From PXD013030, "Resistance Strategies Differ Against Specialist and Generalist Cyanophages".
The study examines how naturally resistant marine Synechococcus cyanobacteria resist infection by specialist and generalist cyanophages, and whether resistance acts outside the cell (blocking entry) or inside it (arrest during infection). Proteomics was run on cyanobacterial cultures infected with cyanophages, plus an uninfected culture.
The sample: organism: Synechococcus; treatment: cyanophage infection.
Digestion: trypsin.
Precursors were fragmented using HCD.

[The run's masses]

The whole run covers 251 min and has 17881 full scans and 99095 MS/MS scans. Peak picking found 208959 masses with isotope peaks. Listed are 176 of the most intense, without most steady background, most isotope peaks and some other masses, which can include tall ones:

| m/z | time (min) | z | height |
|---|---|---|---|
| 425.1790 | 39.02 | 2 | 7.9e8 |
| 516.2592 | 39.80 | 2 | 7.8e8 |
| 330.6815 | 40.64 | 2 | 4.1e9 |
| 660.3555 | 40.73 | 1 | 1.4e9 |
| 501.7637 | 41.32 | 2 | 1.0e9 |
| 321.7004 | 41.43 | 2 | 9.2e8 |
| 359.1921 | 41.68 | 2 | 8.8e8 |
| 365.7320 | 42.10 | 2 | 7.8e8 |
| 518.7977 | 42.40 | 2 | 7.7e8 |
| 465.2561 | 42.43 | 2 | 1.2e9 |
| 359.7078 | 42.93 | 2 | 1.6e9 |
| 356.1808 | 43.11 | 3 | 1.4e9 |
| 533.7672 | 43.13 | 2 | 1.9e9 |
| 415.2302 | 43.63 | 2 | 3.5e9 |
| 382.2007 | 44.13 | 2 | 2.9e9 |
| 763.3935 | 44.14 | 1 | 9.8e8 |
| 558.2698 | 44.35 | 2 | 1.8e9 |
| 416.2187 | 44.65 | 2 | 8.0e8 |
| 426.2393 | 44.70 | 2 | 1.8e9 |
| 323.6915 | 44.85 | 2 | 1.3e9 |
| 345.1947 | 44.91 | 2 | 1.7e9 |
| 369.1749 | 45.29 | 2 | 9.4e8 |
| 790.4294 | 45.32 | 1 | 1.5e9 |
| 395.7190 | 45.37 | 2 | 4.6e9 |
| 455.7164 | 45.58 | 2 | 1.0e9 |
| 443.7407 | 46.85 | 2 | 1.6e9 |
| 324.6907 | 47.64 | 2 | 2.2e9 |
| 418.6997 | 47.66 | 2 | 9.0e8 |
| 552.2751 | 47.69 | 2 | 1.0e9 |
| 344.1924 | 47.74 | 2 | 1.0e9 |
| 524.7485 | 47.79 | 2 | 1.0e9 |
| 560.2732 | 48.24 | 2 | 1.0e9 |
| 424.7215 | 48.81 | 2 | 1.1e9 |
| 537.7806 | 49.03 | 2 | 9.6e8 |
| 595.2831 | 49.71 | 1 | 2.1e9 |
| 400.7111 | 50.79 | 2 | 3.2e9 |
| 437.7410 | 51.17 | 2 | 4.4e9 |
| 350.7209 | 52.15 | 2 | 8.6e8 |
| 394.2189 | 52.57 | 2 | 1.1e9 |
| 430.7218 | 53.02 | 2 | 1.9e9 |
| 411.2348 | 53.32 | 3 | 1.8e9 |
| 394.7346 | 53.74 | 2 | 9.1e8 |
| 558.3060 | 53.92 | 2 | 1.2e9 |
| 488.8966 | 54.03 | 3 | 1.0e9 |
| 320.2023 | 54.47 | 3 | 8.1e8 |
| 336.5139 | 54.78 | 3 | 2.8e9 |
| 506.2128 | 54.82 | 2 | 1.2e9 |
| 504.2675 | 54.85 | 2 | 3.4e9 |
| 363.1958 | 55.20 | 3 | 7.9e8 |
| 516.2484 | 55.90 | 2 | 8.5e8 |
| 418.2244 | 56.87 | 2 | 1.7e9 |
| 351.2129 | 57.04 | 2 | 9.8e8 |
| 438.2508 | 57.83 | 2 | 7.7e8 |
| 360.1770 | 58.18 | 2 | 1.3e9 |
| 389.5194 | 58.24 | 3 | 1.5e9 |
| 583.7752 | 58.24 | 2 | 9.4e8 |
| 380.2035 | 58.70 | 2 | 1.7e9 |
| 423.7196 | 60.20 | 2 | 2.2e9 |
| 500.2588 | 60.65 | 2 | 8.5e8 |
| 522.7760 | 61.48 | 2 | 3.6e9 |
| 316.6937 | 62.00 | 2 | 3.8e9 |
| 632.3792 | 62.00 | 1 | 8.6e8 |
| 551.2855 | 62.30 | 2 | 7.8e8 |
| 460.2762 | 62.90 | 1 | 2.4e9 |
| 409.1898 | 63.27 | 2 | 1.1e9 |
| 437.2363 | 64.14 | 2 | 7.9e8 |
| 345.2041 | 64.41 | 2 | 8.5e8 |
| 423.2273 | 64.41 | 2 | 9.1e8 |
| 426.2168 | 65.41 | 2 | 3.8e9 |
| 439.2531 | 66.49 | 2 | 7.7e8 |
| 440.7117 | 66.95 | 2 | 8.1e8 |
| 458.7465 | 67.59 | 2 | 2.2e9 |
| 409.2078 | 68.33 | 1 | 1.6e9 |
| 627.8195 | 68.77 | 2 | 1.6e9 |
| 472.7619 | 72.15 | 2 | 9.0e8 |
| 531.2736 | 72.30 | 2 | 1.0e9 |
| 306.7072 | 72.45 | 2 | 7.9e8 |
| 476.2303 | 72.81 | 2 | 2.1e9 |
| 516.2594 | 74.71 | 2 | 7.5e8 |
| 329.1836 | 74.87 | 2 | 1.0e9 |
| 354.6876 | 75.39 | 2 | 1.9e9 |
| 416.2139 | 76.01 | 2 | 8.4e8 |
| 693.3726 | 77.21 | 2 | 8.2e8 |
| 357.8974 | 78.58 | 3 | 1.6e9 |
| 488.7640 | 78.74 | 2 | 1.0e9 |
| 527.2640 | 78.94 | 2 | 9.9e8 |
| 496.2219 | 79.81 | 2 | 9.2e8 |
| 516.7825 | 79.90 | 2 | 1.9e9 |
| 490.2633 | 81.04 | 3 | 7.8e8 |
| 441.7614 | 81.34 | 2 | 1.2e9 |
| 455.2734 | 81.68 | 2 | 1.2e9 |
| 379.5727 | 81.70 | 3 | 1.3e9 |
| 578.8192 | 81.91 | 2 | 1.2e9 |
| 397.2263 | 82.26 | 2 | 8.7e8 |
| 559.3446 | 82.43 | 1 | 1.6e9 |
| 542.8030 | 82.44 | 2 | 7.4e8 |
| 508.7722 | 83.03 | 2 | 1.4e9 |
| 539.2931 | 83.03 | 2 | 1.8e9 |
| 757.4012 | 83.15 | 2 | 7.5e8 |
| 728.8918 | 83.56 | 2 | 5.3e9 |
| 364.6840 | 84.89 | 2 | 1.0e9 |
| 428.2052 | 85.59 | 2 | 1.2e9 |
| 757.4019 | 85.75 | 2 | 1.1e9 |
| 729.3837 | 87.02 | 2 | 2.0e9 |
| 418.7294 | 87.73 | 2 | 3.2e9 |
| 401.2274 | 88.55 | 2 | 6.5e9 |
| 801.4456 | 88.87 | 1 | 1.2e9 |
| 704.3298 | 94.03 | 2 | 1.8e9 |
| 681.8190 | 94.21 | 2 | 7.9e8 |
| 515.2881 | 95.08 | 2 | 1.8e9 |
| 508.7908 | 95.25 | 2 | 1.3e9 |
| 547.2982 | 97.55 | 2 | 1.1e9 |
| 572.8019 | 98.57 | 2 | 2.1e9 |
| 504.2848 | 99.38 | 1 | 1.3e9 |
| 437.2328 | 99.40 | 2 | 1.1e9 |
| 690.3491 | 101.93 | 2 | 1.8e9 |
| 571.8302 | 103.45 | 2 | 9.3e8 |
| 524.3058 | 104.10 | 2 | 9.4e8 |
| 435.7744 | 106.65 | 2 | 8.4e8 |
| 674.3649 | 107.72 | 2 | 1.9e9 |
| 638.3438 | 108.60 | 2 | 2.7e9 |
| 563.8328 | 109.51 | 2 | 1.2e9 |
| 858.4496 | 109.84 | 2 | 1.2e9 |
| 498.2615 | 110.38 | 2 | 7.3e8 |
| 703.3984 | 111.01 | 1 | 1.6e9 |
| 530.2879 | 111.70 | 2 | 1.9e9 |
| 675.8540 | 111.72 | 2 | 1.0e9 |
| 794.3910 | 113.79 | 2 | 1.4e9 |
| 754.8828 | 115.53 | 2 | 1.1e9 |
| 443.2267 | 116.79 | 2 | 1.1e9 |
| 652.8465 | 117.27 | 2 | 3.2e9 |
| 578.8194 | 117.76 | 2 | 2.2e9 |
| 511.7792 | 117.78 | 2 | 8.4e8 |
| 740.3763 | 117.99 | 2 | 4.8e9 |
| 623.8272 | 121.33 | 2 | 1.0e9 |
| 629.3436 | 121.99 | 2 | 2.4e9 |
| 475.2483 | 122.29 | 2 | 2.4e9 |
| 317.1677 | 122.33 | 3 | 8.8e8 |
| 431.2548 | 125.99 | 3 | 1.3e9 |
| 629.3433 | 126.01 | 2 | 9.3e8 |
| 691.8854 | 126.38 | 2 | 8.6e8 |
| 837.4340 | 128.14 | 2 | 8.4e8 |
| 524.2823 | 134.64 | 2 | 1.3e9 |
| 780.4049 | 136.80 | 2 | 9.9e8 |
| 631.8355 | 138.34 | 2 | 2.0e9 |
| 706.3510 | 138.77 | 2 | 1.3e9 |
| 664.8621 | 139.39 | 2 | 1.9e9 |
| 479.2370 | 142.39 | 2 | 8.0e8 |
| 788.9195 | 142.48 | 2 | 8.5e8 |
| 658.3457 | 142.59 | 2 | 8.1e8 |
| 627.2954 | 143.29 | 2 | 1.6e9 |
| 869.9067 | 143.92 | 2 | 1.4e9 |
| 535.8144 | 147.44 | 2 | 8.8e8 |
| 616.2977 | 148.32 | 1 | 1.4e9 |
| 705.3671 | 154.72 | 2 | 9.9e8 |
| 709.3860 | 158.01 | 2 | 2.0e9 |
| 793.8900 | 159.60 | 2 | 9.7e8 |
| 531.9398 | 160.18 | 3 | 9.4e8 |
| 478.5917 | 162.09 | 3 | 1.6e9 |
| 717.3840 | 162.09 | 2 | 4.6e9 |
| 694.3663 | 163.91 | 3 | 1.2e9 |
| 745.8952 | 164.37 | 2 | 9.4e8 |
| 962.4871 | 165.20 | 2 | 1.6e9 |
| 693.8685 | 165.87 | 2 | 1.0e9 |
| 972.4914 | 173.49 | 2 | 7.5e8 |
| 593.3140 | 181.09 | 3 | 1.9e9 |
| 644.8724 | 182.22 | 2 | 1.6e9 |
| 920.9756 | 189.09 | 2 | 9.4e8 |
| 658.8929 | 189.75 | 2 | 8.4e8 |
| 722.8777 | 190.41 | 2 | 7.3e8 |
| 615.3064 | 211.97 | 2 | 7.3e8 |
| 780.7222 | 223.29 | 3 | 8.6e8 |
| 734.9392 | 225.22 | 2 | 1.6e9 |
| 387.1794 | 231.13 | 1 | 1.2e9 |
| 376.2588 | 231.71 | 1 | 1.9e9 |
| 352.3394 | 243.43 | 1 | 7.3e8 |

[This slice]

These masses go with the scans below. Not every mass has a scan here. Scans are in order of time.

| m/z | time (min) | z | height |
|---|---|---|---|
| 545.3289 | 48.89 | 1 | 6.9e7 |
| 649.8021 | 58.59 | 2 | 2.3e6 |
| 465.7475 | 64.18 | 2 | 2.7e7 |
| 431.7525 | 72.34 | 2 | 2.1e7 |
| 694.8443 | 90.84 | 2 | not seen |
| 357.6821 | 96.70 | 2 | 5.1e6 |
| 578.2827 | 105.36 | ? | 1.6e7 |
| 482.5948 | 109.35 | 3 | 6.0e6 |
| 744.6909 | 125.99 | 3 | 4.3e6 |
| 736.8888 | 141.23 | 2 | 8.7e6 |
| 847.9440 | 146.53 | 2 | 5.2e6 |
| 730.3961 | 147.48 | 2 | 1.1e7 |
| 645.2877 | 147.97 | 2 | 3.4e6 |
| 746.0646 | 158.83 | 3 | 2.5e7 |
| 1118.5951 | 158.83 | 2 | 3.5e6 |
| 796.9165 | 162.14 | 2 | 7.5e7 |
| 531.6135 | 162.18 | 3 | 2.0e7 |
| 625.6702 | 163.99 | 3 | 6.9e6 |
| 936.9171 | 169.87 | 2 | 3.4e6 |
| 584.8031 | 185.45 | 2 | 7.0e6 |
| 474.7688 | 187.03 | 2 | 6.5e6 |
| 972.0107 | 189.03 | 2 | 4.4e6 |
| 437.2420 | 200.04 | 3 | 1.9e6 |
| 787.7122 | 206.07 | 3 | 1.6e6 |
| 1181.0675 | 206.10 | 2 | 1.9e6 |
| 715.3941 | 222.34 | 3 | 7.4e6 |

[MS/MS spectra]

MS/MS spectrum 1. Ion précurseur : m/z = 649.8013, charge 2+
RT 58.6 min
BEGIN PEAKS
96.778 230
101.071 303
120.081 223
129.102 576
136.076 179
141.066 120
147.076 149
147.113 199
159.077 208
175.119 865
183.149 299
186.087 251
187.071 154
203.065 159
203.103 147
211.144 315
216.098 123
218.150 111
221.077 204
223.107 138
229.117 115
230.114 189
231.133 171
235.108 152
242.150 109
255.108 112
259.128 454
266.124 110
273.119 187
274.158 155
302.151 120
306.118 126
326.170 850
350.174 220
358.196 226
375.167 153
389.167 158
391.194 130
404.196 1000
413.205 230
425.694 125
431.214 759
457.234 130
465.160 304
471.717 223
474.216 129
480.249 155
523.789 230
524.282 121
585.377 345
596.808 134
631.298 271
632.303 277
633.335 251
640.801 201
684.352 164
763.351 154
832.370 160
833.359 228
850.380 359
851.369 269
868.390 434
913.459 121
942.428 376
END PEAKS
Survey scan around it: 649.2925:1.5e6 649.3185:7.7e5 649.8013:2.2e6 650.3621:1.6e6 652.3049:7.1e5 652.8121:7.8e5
Call: QHTAQGSASPLDS, more likely than not, 70%
Ion assignments: 326.170 [internal PLD], 431.214 [y4], 868.390 [b9], 850.380 [b9-H2O], 101.071 [a1], 851.369 [b9-NH3], 413.205 [y4-H2O], 221.077 [y2], 640.801 [precursor-H2O++], 273.119 [internal QGS], 203.065 [y2-H2O], 763.351 [b8-H2O], 474.216 [b10-H2O++], 425.694 [b9-H2O++], 216.098 [internal GSA], 255.108 [internal QGS-H2O], 266.124 [b2]

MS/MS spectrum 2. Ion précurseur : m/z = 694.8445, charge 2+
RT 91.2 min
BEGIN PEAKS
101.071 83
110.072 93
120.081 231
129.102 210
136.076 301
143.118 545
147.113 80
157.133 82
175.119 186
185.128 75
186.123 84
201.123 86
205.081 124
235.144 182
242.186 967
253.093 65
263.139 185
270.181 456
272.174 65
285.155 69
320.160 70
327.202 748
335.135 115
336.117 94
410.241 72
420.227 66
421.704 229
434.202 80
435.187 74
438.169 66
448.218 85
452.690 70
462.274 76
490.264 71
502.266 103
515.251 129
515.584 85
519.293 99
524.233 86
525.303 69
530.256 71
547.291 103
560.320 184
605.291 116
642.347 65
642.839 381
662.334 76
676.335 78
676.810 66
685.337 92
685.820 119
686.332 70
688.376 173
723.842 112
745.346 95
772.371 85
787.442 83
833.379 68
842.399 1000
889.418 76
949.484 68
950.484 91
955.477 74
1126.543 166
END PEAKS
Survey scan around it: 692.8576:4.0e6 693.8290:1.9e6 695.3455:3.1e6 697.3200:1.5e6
Call: VYGNLPPTENER, almost certain, 99%
Ion assignments: 842.399 [y7], 136.076 [Y immonium], 421.704 [y7++], 175.119 [y1], 263.139 [b2], 235.144 [a2], 1126.543 [y10], 335.135 [internal YGN], 547.291 [b5], 519.293 [a5], 745.346 [y6], 448.218 [internal YGNL], 434.202 [b4], 955.477 [y8], 530.256 [b5-NH3], 686.332 [precursor-NH3++], 320.160 [b3], 285.155 [internal GNL]

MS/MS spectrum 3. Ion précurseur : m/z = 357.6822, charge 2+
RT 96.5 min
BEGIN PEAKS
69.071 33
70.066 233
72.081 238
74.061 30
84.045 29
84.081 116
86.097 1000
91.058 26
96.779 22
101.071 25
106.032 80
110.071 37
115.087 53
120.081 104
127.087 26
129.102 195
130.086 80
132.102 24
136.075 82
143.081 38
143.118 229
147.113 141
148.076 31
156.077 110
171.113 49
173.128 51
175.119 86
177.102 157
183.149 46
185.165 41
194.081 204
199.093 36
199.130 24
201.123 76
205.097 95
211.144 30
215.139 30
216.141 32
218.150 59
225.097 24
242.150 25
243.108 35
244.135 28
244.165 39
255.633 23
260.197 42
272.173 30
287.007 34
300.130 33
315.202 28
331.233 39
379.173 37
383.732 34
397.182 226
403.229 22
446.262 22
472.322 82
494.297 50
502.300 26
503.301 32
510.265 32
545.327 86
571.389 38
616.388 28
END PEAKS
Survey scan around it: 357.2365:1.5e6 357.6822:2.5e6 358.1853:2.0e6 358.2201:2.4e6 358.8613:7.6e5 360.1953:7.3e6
Call: GFIPGSH, highly likely, 95%
Ion assignments: 86.097 [L/I immonium], 70.066 [P immonium], 397.182 [y4], 177.102 [a2], 156.077 [y1], 120.081 [F immonium], 205.097 [b2], 183.149 [internal IP-CO], 379.173 [y4-H2O], 110.071 [H immonium], 199.093 [y4++], 243.108 [y2], 300.130 [y3], 510.265 [y5], 211.144 [internal IP], 225.097 [y2-H2O], 255.633 [y5++]

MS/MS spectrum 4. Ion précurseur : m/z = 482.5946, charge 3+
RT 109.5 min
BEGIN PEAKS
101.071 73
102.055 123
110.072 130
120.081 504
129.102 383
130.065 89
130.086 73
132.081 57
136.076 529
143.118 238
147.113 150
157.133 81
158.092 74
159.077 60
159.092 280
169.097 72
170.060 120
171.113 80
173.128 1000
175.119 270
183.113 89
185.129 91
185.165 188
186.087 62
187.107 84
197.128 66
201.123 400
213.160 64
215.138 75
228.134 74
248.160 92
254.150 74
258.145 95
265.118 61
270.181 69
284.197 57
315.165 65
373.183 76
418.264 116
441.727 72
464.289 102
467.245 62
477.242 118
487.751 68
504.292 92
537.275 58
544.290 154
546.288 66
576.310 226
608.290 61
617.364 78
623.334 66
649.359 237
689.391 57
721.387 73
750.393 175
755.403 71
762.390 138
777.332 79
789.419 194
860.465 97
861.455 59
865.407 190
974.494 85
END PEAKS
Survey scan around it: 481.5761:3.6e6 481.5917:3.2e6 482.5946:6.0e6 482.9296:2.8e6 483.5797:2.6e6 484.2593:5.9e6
Call: SLASLNAGDLSGK(cam)R, more likely than not, 70%
Ion assignments: 173.128 [a2], 201.123 [b2], 175.119 [y1], 789.419 [y7], 544.290 [y10++], 860.465 [y8], 258.145 [internal LSG], 504.292 [y4], 183.113 [b2-H2O], 974.494 [y9], 617.364 [y5], 158.092 [y1-NH3], 254.150 [b3-H2O], 487.751 [y9++], 623.334 [y12++], 315.165 [internal SLN]

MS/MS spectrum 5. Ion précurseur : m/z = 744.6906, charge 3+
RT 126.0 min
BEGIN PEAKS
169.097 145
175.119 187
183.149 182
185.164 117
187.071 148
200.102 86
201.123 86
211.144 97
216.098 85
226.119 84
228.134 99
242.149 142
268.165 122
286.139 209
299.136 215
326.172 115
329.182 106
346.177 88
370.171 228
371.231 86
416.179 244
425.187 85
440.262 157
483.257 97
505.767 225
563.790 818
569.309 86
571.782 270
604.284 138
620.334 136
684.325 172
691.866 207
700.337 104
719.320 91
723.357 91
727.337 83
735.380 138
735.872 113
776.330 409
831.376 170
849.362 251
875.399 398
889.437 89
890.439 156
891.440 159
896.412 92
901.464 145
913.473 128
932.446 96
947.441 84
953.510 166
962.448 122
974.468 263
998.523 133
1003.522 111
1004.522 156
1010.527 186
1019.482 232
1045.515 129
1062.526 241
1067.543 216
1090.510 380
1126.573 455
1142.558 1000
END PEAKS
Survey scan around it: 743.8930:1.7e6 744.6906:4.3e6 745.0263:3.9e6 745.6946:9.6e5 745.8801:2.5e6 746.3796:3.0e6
Call: PLDSTSTM(ox)LQPAVVGDEHYR, almost certain, 99%
Ion assignments: 1142.558 [y10], 776.330 [y6], 875.399 [y7], 1090.510 [b10], 571.782 [y10++], 974.468 [y8], 849.362 [b8], 175.119 [y1], 183.149 [a2], 684.325 [b7-H2O], 604.284 [y4], 1045.515 [y9], 962.448 [b9], 268.165 [internal PAV], 326.172 [b3], 211.144 [b2], 723.357 [precursor-CH4SO+++]

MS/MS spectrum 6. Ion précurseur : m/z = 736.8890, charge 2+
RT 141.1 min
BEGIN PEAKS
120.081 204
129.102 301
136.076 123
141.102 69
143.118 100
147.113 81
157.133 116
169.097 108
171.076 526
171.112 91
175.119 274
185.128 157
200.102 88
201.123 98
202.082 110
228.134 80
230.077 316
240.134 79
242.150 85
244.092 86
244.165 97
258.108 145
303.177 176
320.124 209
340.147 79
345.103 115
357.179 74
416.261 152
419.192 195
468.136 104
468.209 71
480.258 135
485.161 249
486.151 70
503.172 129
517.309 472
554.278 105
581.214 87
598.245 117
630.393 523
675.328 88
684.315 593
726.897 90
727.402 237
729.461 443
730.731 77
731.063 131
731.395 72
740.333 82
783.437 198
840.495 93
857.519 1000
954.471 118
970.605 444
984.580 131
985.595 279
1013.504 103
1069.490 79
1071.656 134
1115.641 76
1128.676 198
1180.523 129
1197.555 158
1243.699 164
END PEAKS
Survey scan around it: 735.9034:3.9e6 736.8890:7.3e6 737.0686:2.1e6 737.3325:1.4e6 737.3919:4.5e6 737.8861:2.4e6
Call: NDDGTIQVLTIQR, almost certain, 99%
Ion assignments: 857.519 [y7], 630.393 [y5], 517.309 [y4], 970.605 [y8], 729.461 [y6], 230.077 [b2], 175.119 [y1], 485.161 [b5-H2O], 1128.676 [y10], 303.177 [y2], 1243.699 [y11], 416.261 [y3], 1071.656 [y9], 503.172 [b5], 598.245 [b6-H2O], 345.103 [b3], 202.082 [a2], 840.495 [y7-NH3], 242.150 [internal IQ], 228.134 [internal QV], 486.151 [b5-NH3]

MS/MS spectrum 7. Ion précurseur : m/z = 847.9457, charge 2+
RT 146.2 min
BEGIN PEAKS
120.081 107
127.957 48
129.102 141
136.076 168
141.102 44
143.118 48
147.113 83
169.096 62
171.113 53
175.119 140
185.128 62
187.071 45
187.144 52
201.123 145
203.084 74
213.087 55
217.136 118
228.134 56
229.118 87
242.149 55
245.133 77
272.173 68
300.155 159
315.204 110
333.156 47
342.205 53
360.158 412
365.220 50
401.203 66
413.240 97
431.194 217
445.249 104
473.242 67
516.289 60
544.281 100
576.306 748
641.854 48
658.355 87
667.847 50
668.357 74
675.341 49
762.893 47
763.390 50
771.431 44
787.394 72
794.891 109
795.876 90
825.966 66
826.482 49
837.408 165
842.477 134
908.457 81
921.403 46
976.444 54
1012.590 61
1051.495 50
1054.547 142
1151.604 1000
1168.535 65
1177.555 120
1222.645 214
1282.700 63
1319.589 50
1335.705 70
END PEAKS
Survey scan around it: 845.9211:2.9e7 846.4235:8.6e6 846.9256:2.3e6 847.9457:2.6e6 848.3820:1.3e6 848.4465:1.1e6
Call: MLDIAPPAVSANAEPAK, almost certain, 99%
Ion assignments: 1151.604 [y12], 576.306 [y12++], 360.158 [b3], 1222.645 [y13], 300.155 [internal DIA], 201.123 [y2-NH3], 1054.547 [y11], 129.102 [y1-H2O], 217.136 [a2], 315.204 [y3], 445.249 [a4], 544.281 [b5], 413.240 [internal LDIA], 229.118 [internal LD], 147.113 [y1], 245.133 [b2], 787.394 [y8], 473.242 [b4], 169.096 [internal AP], 185.128 [internal IA], 342.205 [internal LDI], 171.113 [internal AV], 365.220 [internal PPAV], 143.118 [internal AV-CO], 141.102 [internal AP-CO]

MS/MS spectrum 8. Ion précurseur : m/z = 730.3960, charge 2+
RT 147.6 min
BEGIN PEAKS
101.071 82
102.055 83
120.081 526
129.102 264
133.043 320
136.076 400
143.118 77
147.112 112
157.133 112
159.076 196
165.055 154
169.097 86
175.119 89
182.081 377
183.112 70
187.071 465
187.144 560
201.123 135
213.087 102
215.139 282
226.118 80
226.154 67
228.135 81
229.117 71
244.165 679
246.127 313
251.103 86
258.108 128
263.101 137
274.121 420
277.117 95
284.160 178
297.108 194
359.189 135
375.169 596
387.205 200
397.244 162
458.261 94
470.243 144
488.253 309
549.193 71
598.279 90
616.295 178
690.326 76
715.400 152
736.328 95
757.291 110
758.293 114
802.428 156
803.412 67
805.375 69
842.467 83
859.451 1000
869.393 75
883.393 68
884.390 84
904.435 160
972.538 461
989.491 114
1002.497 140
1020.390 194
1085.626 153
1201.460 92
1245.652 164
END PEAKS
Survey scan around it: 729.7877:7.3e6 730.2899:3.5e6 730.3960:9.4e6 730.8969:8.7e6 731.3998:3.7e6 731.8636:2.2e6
Call: TIC(cam)LIGSGTVVDPK, almost certain, 99%
Ion assignments: 859.451 [y9], 244.165 [y2], 375.169 [b3], 187.144 [a2], 972.538 [y10], 133.043 [C(cam) immonium], 488.253 [b4], 215.139 [b2], 129.102 [y1-H2O], 387.205 [internal IC(cam)L], 1245.652 [y12], 1085.626 [y11], 715.400 [y7], 470.243 [b4-H2O], 359.189 [y3], 147.112 [y1], 458.261 [y4], 226.154 [y2-H2O]

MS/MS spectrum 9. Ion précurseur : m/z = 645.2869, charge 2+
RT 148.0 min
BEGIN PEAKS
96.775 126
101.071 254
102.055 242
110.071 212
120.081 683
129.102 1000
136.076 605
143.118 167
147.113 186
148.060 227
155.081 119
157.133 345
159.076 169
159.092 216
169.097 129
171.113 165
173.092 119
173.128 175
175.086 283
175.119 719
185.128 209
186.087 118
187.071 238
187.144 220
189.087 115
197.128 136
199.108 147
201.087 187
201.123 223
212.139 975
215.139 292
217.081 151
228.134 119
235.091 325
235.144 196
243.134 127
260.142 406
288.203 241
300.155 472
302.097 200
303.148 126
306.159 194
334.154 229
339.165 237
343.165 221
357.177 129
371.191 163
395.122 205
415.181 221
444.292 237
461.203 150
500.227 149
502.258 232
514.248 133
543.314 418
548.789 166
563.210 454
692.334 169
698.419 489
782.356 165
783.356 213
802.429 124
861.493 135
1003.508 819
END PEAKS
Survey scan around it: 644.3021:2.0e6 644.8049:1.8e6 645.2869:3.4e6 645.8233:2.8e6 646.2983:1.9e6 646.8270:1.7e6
Call: DALAELNPAC(cam)SE, almost certain, 99%
Ion assignments: 300.155 [b3], 563.210 [y5], 235.091 [y2], 102.055 [E immonium], 187.071 [b2], 148.060 [y1], 395.122 [y3], 159.076 [a2], 371.191 [b4], 217.081 [y2-H2O], 500.227 [b5]

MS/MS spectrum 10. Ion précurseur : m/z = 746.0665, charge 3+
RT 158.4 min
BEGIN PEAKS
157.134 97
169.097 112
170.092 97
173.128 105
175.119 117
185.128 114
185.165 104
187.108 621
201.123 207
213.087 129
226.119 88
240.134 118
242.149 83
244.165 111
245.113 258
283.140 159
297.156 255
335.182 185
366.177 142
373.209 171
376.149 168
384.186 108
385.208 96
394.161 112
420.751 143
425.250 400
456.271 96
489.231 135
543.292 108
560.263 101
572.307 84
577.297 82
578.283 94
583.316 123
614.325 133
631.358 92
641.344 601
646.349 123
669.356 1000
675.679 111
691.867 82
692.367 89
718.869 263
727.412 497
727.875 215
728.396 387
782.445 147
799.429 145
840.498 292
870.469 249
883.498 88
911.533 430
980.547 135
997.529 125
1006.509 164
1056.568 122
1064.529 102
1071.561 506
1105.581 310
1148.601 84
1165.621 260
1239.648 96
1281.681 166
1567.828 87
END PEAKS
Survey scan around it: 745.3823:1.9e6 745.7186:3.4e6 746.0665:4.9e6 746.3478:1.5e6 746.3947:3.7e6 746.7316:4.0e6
Call: RTGLDALIAC(cam)PANTLPAQKPE, almost certain, 99%
Ion assignments: 669.356 [y6], 187.108 [y3++], 641.344 [y18+++], 1071.561 [b10], 727.412 [b7], 911.533 [b9], 425.250 [internal PAQK], 840.498 [b8], 718.869 [b14-H2O++], 1165.621 [y11], 245.113 [y2], 297.156 [internal PAQ], 727.875 [b14++], 335.182 [y6++], 373.209 [y3], 283.140 [internal PAN], 782.445 [y7], 420.751 [b8++], 614.325 [b6], 997.529 [y9], 583.316 [y11++], 185.128 [internal AL], 169.097 [internal PA], 543.292 [b5], 384.186 [internal PANT], 157.134 [internal AL-CO], 1239.648 [b12], 456.271 [b9++], 883.498 [y8], 1567.828 [b15], 1148.601 [y11-NH3], 572.307 [y5]

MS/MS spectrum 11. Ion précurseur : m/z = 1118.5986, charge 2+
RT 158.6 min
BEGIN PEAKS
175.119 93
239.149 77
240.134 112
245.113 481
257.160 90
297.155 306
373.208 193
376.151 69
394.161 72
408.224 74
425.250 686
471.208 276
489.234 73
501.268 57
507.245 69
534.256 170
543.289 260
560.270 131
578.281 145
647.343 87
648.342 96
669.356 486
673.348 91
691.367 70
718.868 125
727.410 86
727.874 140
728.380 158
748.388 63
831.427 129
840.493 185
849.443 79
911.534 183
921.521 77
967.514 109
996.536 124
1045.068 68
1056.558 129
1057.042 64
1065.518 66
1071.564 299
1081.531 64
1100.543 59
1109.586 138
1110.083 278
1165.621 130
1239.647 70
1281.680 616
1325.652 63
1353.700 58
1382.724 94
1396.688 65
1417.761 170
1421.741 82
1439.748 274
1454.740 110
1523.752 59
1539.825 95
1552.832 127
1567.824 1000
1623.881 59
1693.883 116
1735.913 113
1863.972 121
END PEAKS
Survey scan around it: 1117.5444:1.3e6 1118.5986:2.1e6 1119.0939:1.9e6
The same neutral mass as scan 10, at another charge and at about the same time. Shared peaks include scan 10's b10, b12, b14++, b15, y2, y3, y6 and y11.
Call: RTGLDALIAC(cam)PANTLPAQKPE, highly likely, 90%
Ion assignments: 1567.824 [b15], 425.250 [internal PAQK], 669.356 [y6], 245.113 [y2], 297.155 [internal PAQ], 1071.564 [b10], 1110.083 [precursor-NH3++], 543.289 [b5], 373.208 [y3], 840.493 [b8], 911.534 [b9], 728.380 [b14++ isotope], 727.874 [b14++], 1109.586 [precursor-H2O++], 1165.621 [y11], 718.868 [b14-H2O++], 996.536 [b19++], 1863.972 [b18], 1693.883 [y16], 1735.913 [b17], 1454.740 [b14], 1539.825 [a15], 257.160 [internal QK], 727.410 [b7], 1239.647 [b12], 1045.068 [b20++], 1396.688 [y13], 1325.652 [y12], 1353.700 [b13], 501.268 [y4]

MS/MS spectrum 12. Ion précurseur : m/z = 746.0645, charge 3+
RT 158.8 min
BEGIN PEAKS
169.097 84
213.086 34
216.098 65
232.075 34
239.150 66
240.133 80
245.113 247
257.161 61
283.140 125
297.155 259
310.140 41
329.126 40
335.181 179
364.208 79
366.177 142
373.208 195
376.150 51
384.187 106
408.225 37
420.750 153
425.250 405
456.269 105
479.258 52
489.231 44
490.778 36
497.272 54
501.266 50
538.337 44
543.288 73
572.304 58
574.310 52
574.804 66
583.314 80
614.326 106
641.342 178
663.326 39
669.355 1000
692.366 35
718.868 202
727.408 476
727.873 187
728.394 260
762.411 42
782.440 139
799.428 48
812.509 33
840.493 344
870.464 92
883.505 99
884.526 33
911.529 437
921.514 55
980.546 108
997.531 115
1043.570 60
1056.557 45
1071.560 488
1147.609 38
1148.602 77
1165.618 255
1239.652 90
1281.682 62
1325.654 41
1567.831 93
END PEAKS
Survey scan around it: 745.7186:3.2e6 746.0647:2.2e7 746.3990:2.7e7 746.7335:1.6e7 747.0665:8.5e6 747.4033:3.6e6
Same precursor as scan 10 and at about the same time. Recurring here: that scan's y5, y6, y6++, y7, y9, y11, y11++ and y18+++.
Call: RTGLDALIAC(cam)PANTLPAQKPE, almost certain, 99%
Ion assignments: 669.355 [y6], 1071.560 [b10], 727.408 [b7], 911.529 [b9], 425.250 [internal PAQK], 840.493 [b8], 297.155 [internal PAQ], 1165.618 [y11], 245.113 [y2], 718.868 [b14-H2O++], 373.208 [y3], 727.873 [b14++], 335.181 [y6++], 641.342 [y18+++], 420.750 [b8++], 782.440 [y7], 283.140 [internal PAN], 997.531 [y9], 384.187 [internal PANT], 614.326 [b6], 456.269 [b9++], 1567.831 [b15], 1239.652 [b12], 169.097 [internal PA], 583.314 [y11++], 364.208 [b7++], 1148.602 [y11-NH3], 543.288 [b5], 574.804 [y11-NH3++], 216.098 [internal NT], 257.161 [internal QK], 1043.570 [a10], 572.304 [y5], 497.272 [internal PANTL], 574.310 [y11-H2O++], 501.266 [y4], 1325.654 [y12], 329.126 [internal AC(cam)P], 663.326 [y12++], 1147.609 [y11-H2O], 232.075 [internal AC(cam)]

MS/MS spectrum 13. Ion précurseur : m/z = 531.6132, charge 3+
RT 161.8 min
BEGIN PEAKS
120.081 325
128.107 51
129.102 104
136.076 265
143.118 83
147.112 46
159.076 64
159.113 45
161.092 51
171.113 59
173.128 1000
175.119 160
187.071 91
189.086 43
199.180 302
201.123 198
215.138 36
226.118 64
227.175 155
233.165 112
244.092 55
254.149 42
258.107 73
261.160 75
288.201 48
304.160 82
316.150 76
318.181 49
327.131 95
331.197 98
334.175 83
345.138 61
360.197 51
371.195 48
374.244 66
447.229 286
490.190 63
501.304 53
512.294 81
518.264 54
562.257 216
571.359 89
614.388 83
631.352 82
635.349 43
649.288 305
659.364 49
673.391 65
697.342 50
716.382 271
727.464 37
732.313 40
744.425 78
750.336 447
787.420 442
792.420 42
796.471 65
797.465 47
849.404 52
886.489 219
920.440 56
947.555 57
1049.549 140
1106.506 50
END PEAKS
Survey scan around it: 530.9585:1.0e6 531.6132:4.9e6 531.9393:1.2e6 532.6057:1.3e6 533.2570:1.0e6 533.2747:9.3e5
Call: IIFLGEAVTSDSANR, almost certain, 99%
Ion assignments: 750.336 [y7], 120.081 [F immonium], 649.288 [y6], 199.180 [a2], 447.229 [y4], 562.257 [y5], 175.119 [y1], 227.175 [b2], 744.425 [b7], 258.107 [internal GEA], 374.244 [b3], 673.391 [b6], 920.440 [y9], 849.404 [y8], 360.197 [y3], 1106.506 [y11], 318.181 [internal FLG]

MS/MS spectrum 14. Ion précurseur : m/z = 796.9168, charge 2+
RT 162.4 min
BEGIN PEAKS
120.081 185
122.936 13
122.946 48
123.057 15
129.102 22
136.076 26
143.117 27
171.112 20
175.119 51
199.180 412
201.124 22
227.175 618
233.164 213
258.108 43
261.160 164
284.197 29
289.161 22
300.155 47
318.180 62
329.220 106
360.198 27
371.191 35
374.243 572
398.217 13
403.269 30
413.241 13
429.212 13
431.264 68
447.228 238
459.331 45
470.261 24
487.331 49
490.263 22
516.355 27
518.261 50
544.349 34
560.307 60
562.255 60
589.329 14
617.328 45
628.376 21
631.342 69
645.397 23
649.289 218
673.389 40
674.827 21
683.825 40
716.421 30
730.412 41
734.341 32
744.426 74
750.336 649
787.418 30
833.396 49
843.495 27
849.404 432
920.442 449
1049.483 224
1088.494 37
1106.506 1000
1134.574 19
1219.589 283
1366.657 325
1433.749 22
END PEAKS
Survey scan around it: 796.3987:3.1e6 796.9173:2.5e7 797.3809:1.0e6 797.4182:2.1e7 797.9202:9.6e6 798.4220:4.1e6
Same neutral mass as scan 13, at another charge. Recurring here: scan 13's y3, y4, y5, y6, y7, y8, y9 and y11.
Call: IIFLGEAVTSDSANR, almost certain, 99%
Ion assignments: 1106.506 [y11], 750.336 [y7], 227.175 [b2], 374.243 [b3], 920.442 [y9], 849.404 [y8], 199.180 [a2], 1366.657 [y13], 1219.589 [y12], 447.228 [y4], 1049.483 [y10], 649.289 [y6], 233.164 [internal IF-CO], 120.081 [F immonium], 261.160 [internal IF], 744.426 [b7], 431.264 [internal IFLG], 318.180 [internal FLG], 562.255 [y5], 175.119 [y1], 487.331 [b4], 300.155 [internal LGE], 459.331 [a4], 258.108 [internal GEA], 683.825 [y13++], 673.389 [b6], 1088.494 [y11-H2O], 371.191 [internal LGEA], 544.349 [b5], 143.117 [internal LG-CO], 360.198 [y3], 516.355 [a5], 843.495 [b8], 645.397 [a6], 201.124 [internal VT], 289.161 [y2], 674.827 [y13-H2O++], 171.112 [internal LG]

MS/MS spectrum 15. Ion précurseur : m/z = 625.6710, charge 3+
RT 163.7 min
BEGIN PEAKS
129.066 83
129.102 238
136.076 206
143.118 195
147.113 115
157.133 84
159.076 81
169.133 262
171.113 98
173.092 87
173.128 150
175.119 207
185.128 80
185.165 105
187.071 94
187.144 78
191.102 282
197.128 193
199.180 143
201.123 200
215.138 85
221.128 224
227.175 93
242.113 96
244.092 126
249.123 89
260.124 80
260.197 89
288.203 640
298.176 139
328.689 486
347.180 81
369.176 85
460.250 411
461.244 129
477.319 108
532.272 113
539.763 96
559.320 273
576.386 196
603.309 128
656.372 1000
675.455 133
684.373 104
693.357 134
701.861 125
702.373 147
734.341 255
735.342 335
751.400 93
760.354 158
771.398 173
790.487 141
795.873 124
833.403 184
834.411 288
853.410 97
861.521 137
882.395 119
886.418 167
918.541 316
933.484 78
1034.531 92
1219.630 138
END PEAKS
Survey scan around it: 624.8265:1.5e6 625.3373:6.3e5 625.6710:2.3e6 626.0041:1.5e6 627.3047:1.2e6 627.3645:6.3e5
Call: LLIHVVDAGADDPVGDLR, almost certain, 99%
Ion assignments: 656.372 [y6], 288.203 [y2], 328.689 [y6++], 460.250 [y4], 918.541 [b9], 559.320 [y5], 169.133 [internal PV-CO], 175.119 [y1], 576.386 [b5], 197.128 [internal PV], 771.398 [y7], 886.418 [y8], 199.180 [a2], 790.487 [b7], 1219.630 [b12], 861.521 [b8], 675.455 [b6], 244.092 [internal DAG], 477.319 [b4], 187.071 [internal DA], 227.175 [b2], 369.176 [internal DPVG], 129.066 [internal AG], 159.076 [internal DA-CO]

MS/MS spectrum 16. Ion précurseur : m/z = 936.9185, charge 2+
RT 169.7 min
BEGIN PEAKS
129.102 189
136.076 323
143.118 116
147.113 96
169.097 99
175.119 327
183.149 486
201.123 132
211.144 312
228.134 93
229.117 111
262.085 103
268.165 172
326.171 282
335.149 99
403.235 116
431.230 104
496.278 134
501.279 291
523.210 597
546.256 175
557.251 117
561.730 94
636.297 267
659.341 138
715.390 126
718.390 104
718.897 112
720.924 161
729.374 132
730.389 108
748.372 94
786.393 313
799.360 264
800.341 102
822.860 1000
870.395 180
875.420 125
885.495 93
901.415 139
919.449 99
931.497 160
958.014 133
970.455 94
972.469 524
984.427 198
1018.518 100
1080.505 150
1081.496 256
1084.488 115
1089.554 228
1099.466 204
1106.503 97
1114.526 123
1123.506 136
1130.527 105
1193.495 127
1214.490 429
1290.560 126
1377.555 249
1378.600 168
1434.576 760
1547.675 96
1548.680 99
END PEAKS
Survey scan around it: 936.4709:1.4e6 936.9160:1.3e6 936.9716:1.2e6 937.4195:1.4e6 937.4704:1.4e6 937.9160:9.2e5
Call: LDPLGYDDNAYIGMC(cam)R, almost certain, 99%
Ion assignments: 822.860 [y14++], 1434.576 [y12], 523.210 [y4], 183.149 [internal PL-CO], 1214.490 [y10], 175.119 [y1], 136.076 [Y immonium], 211.144 [internal PL], 326.171 [b3], 636.297 [y5], 799.360 [y6], 1377.555 [y11], 1099.466 [y9], 870.395 [y7], 546.256 [internal PLGYD], 268.165 [internal PLG], 659.341 [b6], 496.278 [b5], 201.123 [a2], 229.117 [b2], 431.230 [internal PLGY], 335.149 [y2], 1548.680 [y13 isotope], 1547.675 [y13]

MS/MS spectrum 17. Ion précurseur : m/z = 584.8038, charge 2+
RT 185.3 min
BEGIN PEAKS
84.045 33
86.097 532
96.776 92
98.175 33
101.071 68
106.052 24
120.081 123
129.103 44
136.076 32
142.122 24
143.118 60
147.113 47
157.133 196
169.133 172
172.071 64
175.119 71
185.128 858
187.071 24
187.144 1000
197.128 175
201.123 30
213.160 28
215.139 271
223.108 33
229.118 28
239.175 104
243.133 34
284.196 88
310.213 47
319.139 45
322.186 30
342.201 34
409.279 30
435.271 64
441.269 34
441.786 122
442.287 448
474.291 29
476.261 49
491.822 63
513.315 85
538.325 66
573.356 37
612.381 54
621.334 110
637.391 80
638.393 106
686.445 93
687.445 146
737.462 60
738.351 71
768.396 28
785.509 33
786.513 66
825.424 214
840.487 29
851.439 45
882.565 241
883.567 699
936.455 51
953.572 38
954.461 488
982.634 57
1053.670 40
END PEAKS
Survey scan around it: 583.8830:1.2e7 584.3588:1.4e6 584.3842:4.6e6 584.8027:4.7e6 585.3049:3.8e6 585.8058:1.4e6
Call: TIEGFGELFR, almost certain, 99%
Ion assignments: 187.144 [a2], 86.097 [L/I immonium], 954.461 [y8], 215.139 [b2], 825.424 [y7], 197.128 [b2-H2O], 120.081 [F immonium], 621.334 [y5], 175.119 [y1], 435.271 [y3], 936.455 [y8-H2O], 84.045 [E-H2O immonium], 322.186 [y2], 768.396 [y6]

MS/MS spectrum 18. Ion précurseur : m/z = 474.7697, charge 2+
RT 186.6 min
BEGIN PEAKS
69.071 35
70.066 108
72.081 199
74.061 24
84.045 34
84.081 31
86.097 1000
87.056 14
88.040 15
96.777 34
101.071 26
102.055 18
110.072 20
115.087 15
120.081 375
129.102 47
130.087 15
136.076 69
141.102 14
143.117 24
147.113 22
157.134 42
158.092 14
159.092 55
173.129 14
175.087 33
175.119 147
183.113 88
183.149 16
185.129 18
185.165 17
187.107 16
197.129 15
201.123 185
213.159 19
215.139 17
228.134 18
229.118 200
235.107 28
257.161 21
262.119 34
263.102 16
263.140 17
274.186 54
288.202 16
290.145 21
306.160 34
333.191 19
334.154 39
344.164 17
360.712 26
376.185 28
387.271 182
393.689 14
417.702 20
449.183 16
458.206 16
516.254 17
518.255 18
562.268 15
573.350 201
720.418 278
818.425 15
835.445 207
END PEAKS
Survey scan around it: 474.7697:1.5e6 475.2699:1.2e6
Call: IDFWLVR, almost certain, 99%
Ion assignments: 86.097 [L/I immonium], 120.081 [F immonium], 720.418 [y5], 835.445 [y6], 573.350 [y4], 229.118 [b2], 72.081 [V immonium], 201.123 [a2], 387.271 [y3], 175.119 [y1], 159.092 [W immonium], 274.186 [y2], 334.154 [internal FW], 306.160 [internal FW-CO], 235.107 [internal DF-CO], 376.185 [b3], 360.712 [y5++], 257.161 [y2-NH3], 213.159 [internal LV], 185.165 [internal LV-CO], 263.102 [internal DF], 449.183 [internal DFW], 88.040 [D immonium], 562.268 [b4], 818.425 [y6-NH3], 158.092 [y1-NH3]

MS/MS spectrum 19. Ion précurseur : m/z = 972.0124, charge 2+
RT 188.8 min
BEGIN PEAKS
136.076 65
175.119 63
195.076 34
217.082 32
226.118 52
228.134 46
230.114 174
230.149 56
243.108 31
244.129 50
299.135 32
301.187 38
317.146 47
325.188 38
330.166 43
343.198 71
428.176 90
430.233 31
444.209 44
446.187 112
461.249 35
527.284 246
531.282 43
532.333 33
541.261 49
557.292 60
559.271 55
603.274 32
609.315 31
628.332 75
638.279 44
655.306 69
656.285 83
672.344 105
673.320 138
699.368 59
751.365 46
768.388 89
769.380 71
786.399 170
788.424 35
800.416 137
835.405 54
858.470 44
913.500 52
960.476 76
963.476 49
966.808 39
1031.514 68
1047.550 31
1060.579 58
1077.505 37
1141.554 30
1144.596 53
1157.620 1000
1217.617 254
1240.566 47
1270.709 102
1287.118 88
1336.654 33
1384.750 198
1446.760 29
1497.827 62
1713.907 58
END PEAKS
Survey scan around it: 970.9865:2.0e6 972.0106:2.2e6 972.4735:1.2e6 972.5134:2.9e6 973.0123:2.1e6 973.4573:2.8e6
Call: TQSEINLPFITATPEGPK, almost certain, 99%
Ion assignments: 1157.620 [y11], 527.284 [y5], 1384.750 [y13], 230.114 [b2], 786.399 [b7], 673.320 [b6], 800.416 [y8], 446.187 [b4], 1270.709 [y12], 428.176 [b4-H2O], 768.388 [b7-H2O], 656.285 [b6-NH3], 628.332 [y6], 769.380 [b7-NH3], 655.306 [b6-H2O], 1497.827 [y14], 699.368 [y7], 1713.907 [y16], 559.271 [b5], 913.500 [y9], 541.261 [b5-H2O], 317.146 [b3], 228.134 [internal IN], 444.209 [internal SEIN], 330.166 [internal SEI], 301.187 [y3], 325.188 [internal NLP], 217.082 [internal SE], 299.135 [b3-H2O], 430.233 [y4]

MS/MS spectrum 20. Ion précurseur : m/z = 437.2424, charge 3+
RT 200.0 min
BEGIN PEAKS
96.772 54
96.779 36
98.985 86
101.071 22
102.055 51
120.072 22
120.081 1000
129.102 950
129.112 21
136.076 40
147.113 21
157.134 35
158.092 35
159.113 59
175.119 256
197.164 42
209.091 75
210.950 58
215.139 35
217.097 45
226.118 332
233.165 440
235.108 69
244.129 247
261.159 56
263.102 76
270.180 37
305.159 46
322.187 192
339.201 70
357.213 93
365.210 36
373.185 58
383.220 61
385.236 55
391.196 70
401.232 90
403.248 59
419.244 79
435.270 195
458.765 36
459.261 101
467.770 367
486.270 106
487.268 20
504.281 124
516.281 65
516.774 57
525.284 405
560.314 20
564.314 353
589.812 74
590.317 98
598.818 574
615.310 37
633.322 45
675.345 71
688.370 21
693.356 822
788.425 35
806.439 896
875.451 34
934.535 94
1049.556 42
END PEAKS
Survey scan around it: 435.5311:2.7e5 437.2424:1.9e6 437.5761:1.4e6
Call: LFDNSLIVFNK, highly likely, 95%
Ion assignments: 120.081 [F immonium], 129.102 [y1-H2O], 598.818 [y10++], 233.165 [a2], 525.284 [y9++], 467.770 [y8++], 244.129 [y2-NH3], 459.261 [y8-NH3++], 590.317 [y10-H2O++ isotope], 934.535 [y8], 589.812 [y10-H2O++], 391.196 [y3-NH3], 516.281 [y9-H2O++], 516.774 [y9-NH3++], 261.159 [b2], 1049.556 [b9], 458.765 [y8-H2O++], 147.113 [y1]

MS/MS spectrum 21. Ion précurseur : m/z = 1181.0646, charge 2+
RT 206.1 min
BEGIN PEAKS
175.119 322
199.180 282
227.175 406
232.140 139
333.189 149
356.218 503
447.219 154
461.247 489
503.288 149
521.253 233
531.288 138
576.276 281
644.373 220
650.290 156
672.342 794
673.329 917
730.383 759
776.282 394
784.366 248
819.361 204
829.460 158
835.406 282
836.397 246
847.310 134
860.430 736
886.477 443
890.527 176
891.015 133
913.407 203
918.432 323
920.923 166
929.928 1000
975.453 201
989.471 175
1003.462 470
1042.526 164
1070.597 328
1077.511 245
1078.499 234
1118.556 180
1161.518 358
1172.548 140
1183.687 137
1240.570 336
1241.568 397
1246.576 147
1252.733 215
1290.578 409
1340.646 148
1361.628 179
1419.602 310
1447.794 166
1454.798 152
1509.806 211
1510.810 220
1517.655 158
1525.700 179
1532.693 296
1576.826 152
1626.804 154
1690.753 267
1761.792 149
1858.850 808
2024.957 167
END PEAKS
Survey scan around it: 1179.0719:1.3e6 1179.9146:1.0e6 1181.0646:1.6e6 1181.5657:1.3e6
Call: LLEFPAGTLEEGEDPLESMQR, almost certain, 99%
Ion assignments: 929.928 [y17++], 1858.850 [y17], 860.430 [y7], 356.218 [b3], 1003.462 [y18++], 1290.578 [y11], 227.175 [b2], 1161.518 [y10], 175.119 [y1], 1419.602 [y12], 1532.693 [y13], 199.180 [a2], 1690.753 [y15], 521.253 [y4], 975.453 [y8], 920.923 [y17-H2O++], 650.290 [y5], 1761.792 [y16], 503.288 [b4], 1172.548 [precursor-NH3++]

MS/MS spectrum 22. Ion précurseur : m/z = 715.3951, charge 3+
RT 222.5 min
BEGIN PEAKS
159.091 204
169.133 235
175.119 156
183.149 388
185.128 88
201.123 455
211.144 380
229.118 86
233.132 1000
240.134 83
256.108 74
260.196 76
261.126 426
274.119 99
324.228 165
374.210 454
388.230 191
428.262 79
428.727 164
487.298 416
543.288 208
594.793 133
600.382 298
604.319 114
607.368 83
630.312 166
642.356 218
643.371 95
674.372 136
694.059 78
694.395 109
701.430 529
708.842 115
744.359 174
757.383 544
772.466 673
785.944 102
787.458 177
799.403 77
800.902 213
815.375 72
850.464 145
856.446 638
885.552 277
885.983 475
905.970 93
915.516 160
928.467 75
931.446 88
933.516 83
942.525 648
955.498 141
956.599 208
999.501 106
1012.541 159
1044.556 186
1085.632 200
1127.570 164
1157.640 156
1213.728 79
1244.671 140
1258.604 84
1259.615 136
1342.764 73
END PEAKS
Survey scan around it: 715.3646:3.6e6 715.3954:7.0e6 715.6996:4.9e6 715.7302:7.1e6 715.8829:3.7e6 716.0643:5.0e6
Call: M(ox)IIAEDIEKEALATLVVNR, almost certain, 99%
Ion assignments: 233.132 [a2], 772.466 [y7], 942.525 [y17++], 701.430 [y6], 885.983 [y16++], 201.123 [internal DI-CO], 374.210 [b3], 261.126 [b2], 487.298 [y4], 600.382 [y5], 885.552 [y8], 1085.632 [y10], 388.230 [y3], 630.312 [b11++], 175.119 [y1], 850.464 [y15++], 1259.615 [b11], 594.793 [b10++], 694.395 [precursor-CH4SO+++ isotope], 785.944 [y14++], 185.128 [internal IA], 931.446 [b8], 229.118 [internal DI], 933.516 [y17-H2O++], 607.368 [y11++], 1213.728 [y11], 694.059 [precursor-CH4SO+++], 1342.764 [y12]

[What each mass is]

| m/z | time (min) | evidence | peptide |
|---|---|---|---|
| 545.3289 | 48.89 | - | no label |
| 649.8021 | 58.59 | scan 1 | QHTAQGSASPLDS (uncertain) |
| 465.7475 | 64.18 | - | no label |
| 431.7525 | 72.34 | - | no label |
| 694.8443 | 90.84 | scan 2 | VYGNLPPTENER |
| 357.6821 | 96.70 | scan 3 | GFIPGSH |
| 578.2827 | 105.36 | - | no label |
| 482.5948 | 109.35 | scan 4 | SLASLNAGDLSGK(cam)R (uncertain) |
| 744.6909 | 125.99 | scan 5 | PLDSTSTM(ox)LQPAVVGDEHYR |
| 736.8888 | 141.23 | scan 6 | NDDGTIQVLTIQR |
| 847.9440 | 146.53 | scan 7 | MLDIAPPAVSANAEPAK |
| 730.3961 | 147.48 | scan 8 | TIC(cam)LIGSGTVVDPK |
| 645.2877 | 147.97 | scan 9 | DALAELNPAC(cam)SE |
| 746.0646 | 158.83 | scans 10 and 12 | RTGLDALIAC(cam)PANTLPAQKPE |
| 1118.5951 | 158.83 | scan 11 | RTGLDALIAC(cam)PANTLPAQKPE |
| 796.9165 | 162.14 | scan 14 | IIFLGEAVTSDSANR |
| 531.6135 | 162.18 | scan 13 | IIFLGEAVTSDSANR |
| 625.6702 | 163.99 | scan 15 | LLIHVVDAGADDPVGDLR |
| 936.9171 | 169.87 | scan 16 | LDPLGYDDNAYIGMC(cam)R |
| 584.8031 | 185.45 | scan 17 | TIEGFGELFR |
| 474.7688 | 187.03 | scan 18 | IDFWLVR |
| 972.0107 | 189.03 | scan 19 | TQSEINLPFITATPEGPK |
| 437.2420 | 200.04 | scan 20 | LFDNSLIVFNK |
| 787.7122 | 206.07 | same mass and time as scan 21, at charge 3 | LLEFPAGTLEEGEDPLESMQR |
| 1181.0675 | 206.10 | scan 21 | LLEFPAGTLEEGEDPLESMQR |
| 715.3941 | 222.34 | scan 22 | M(ox)IIAEDIEKEALATLVVNR |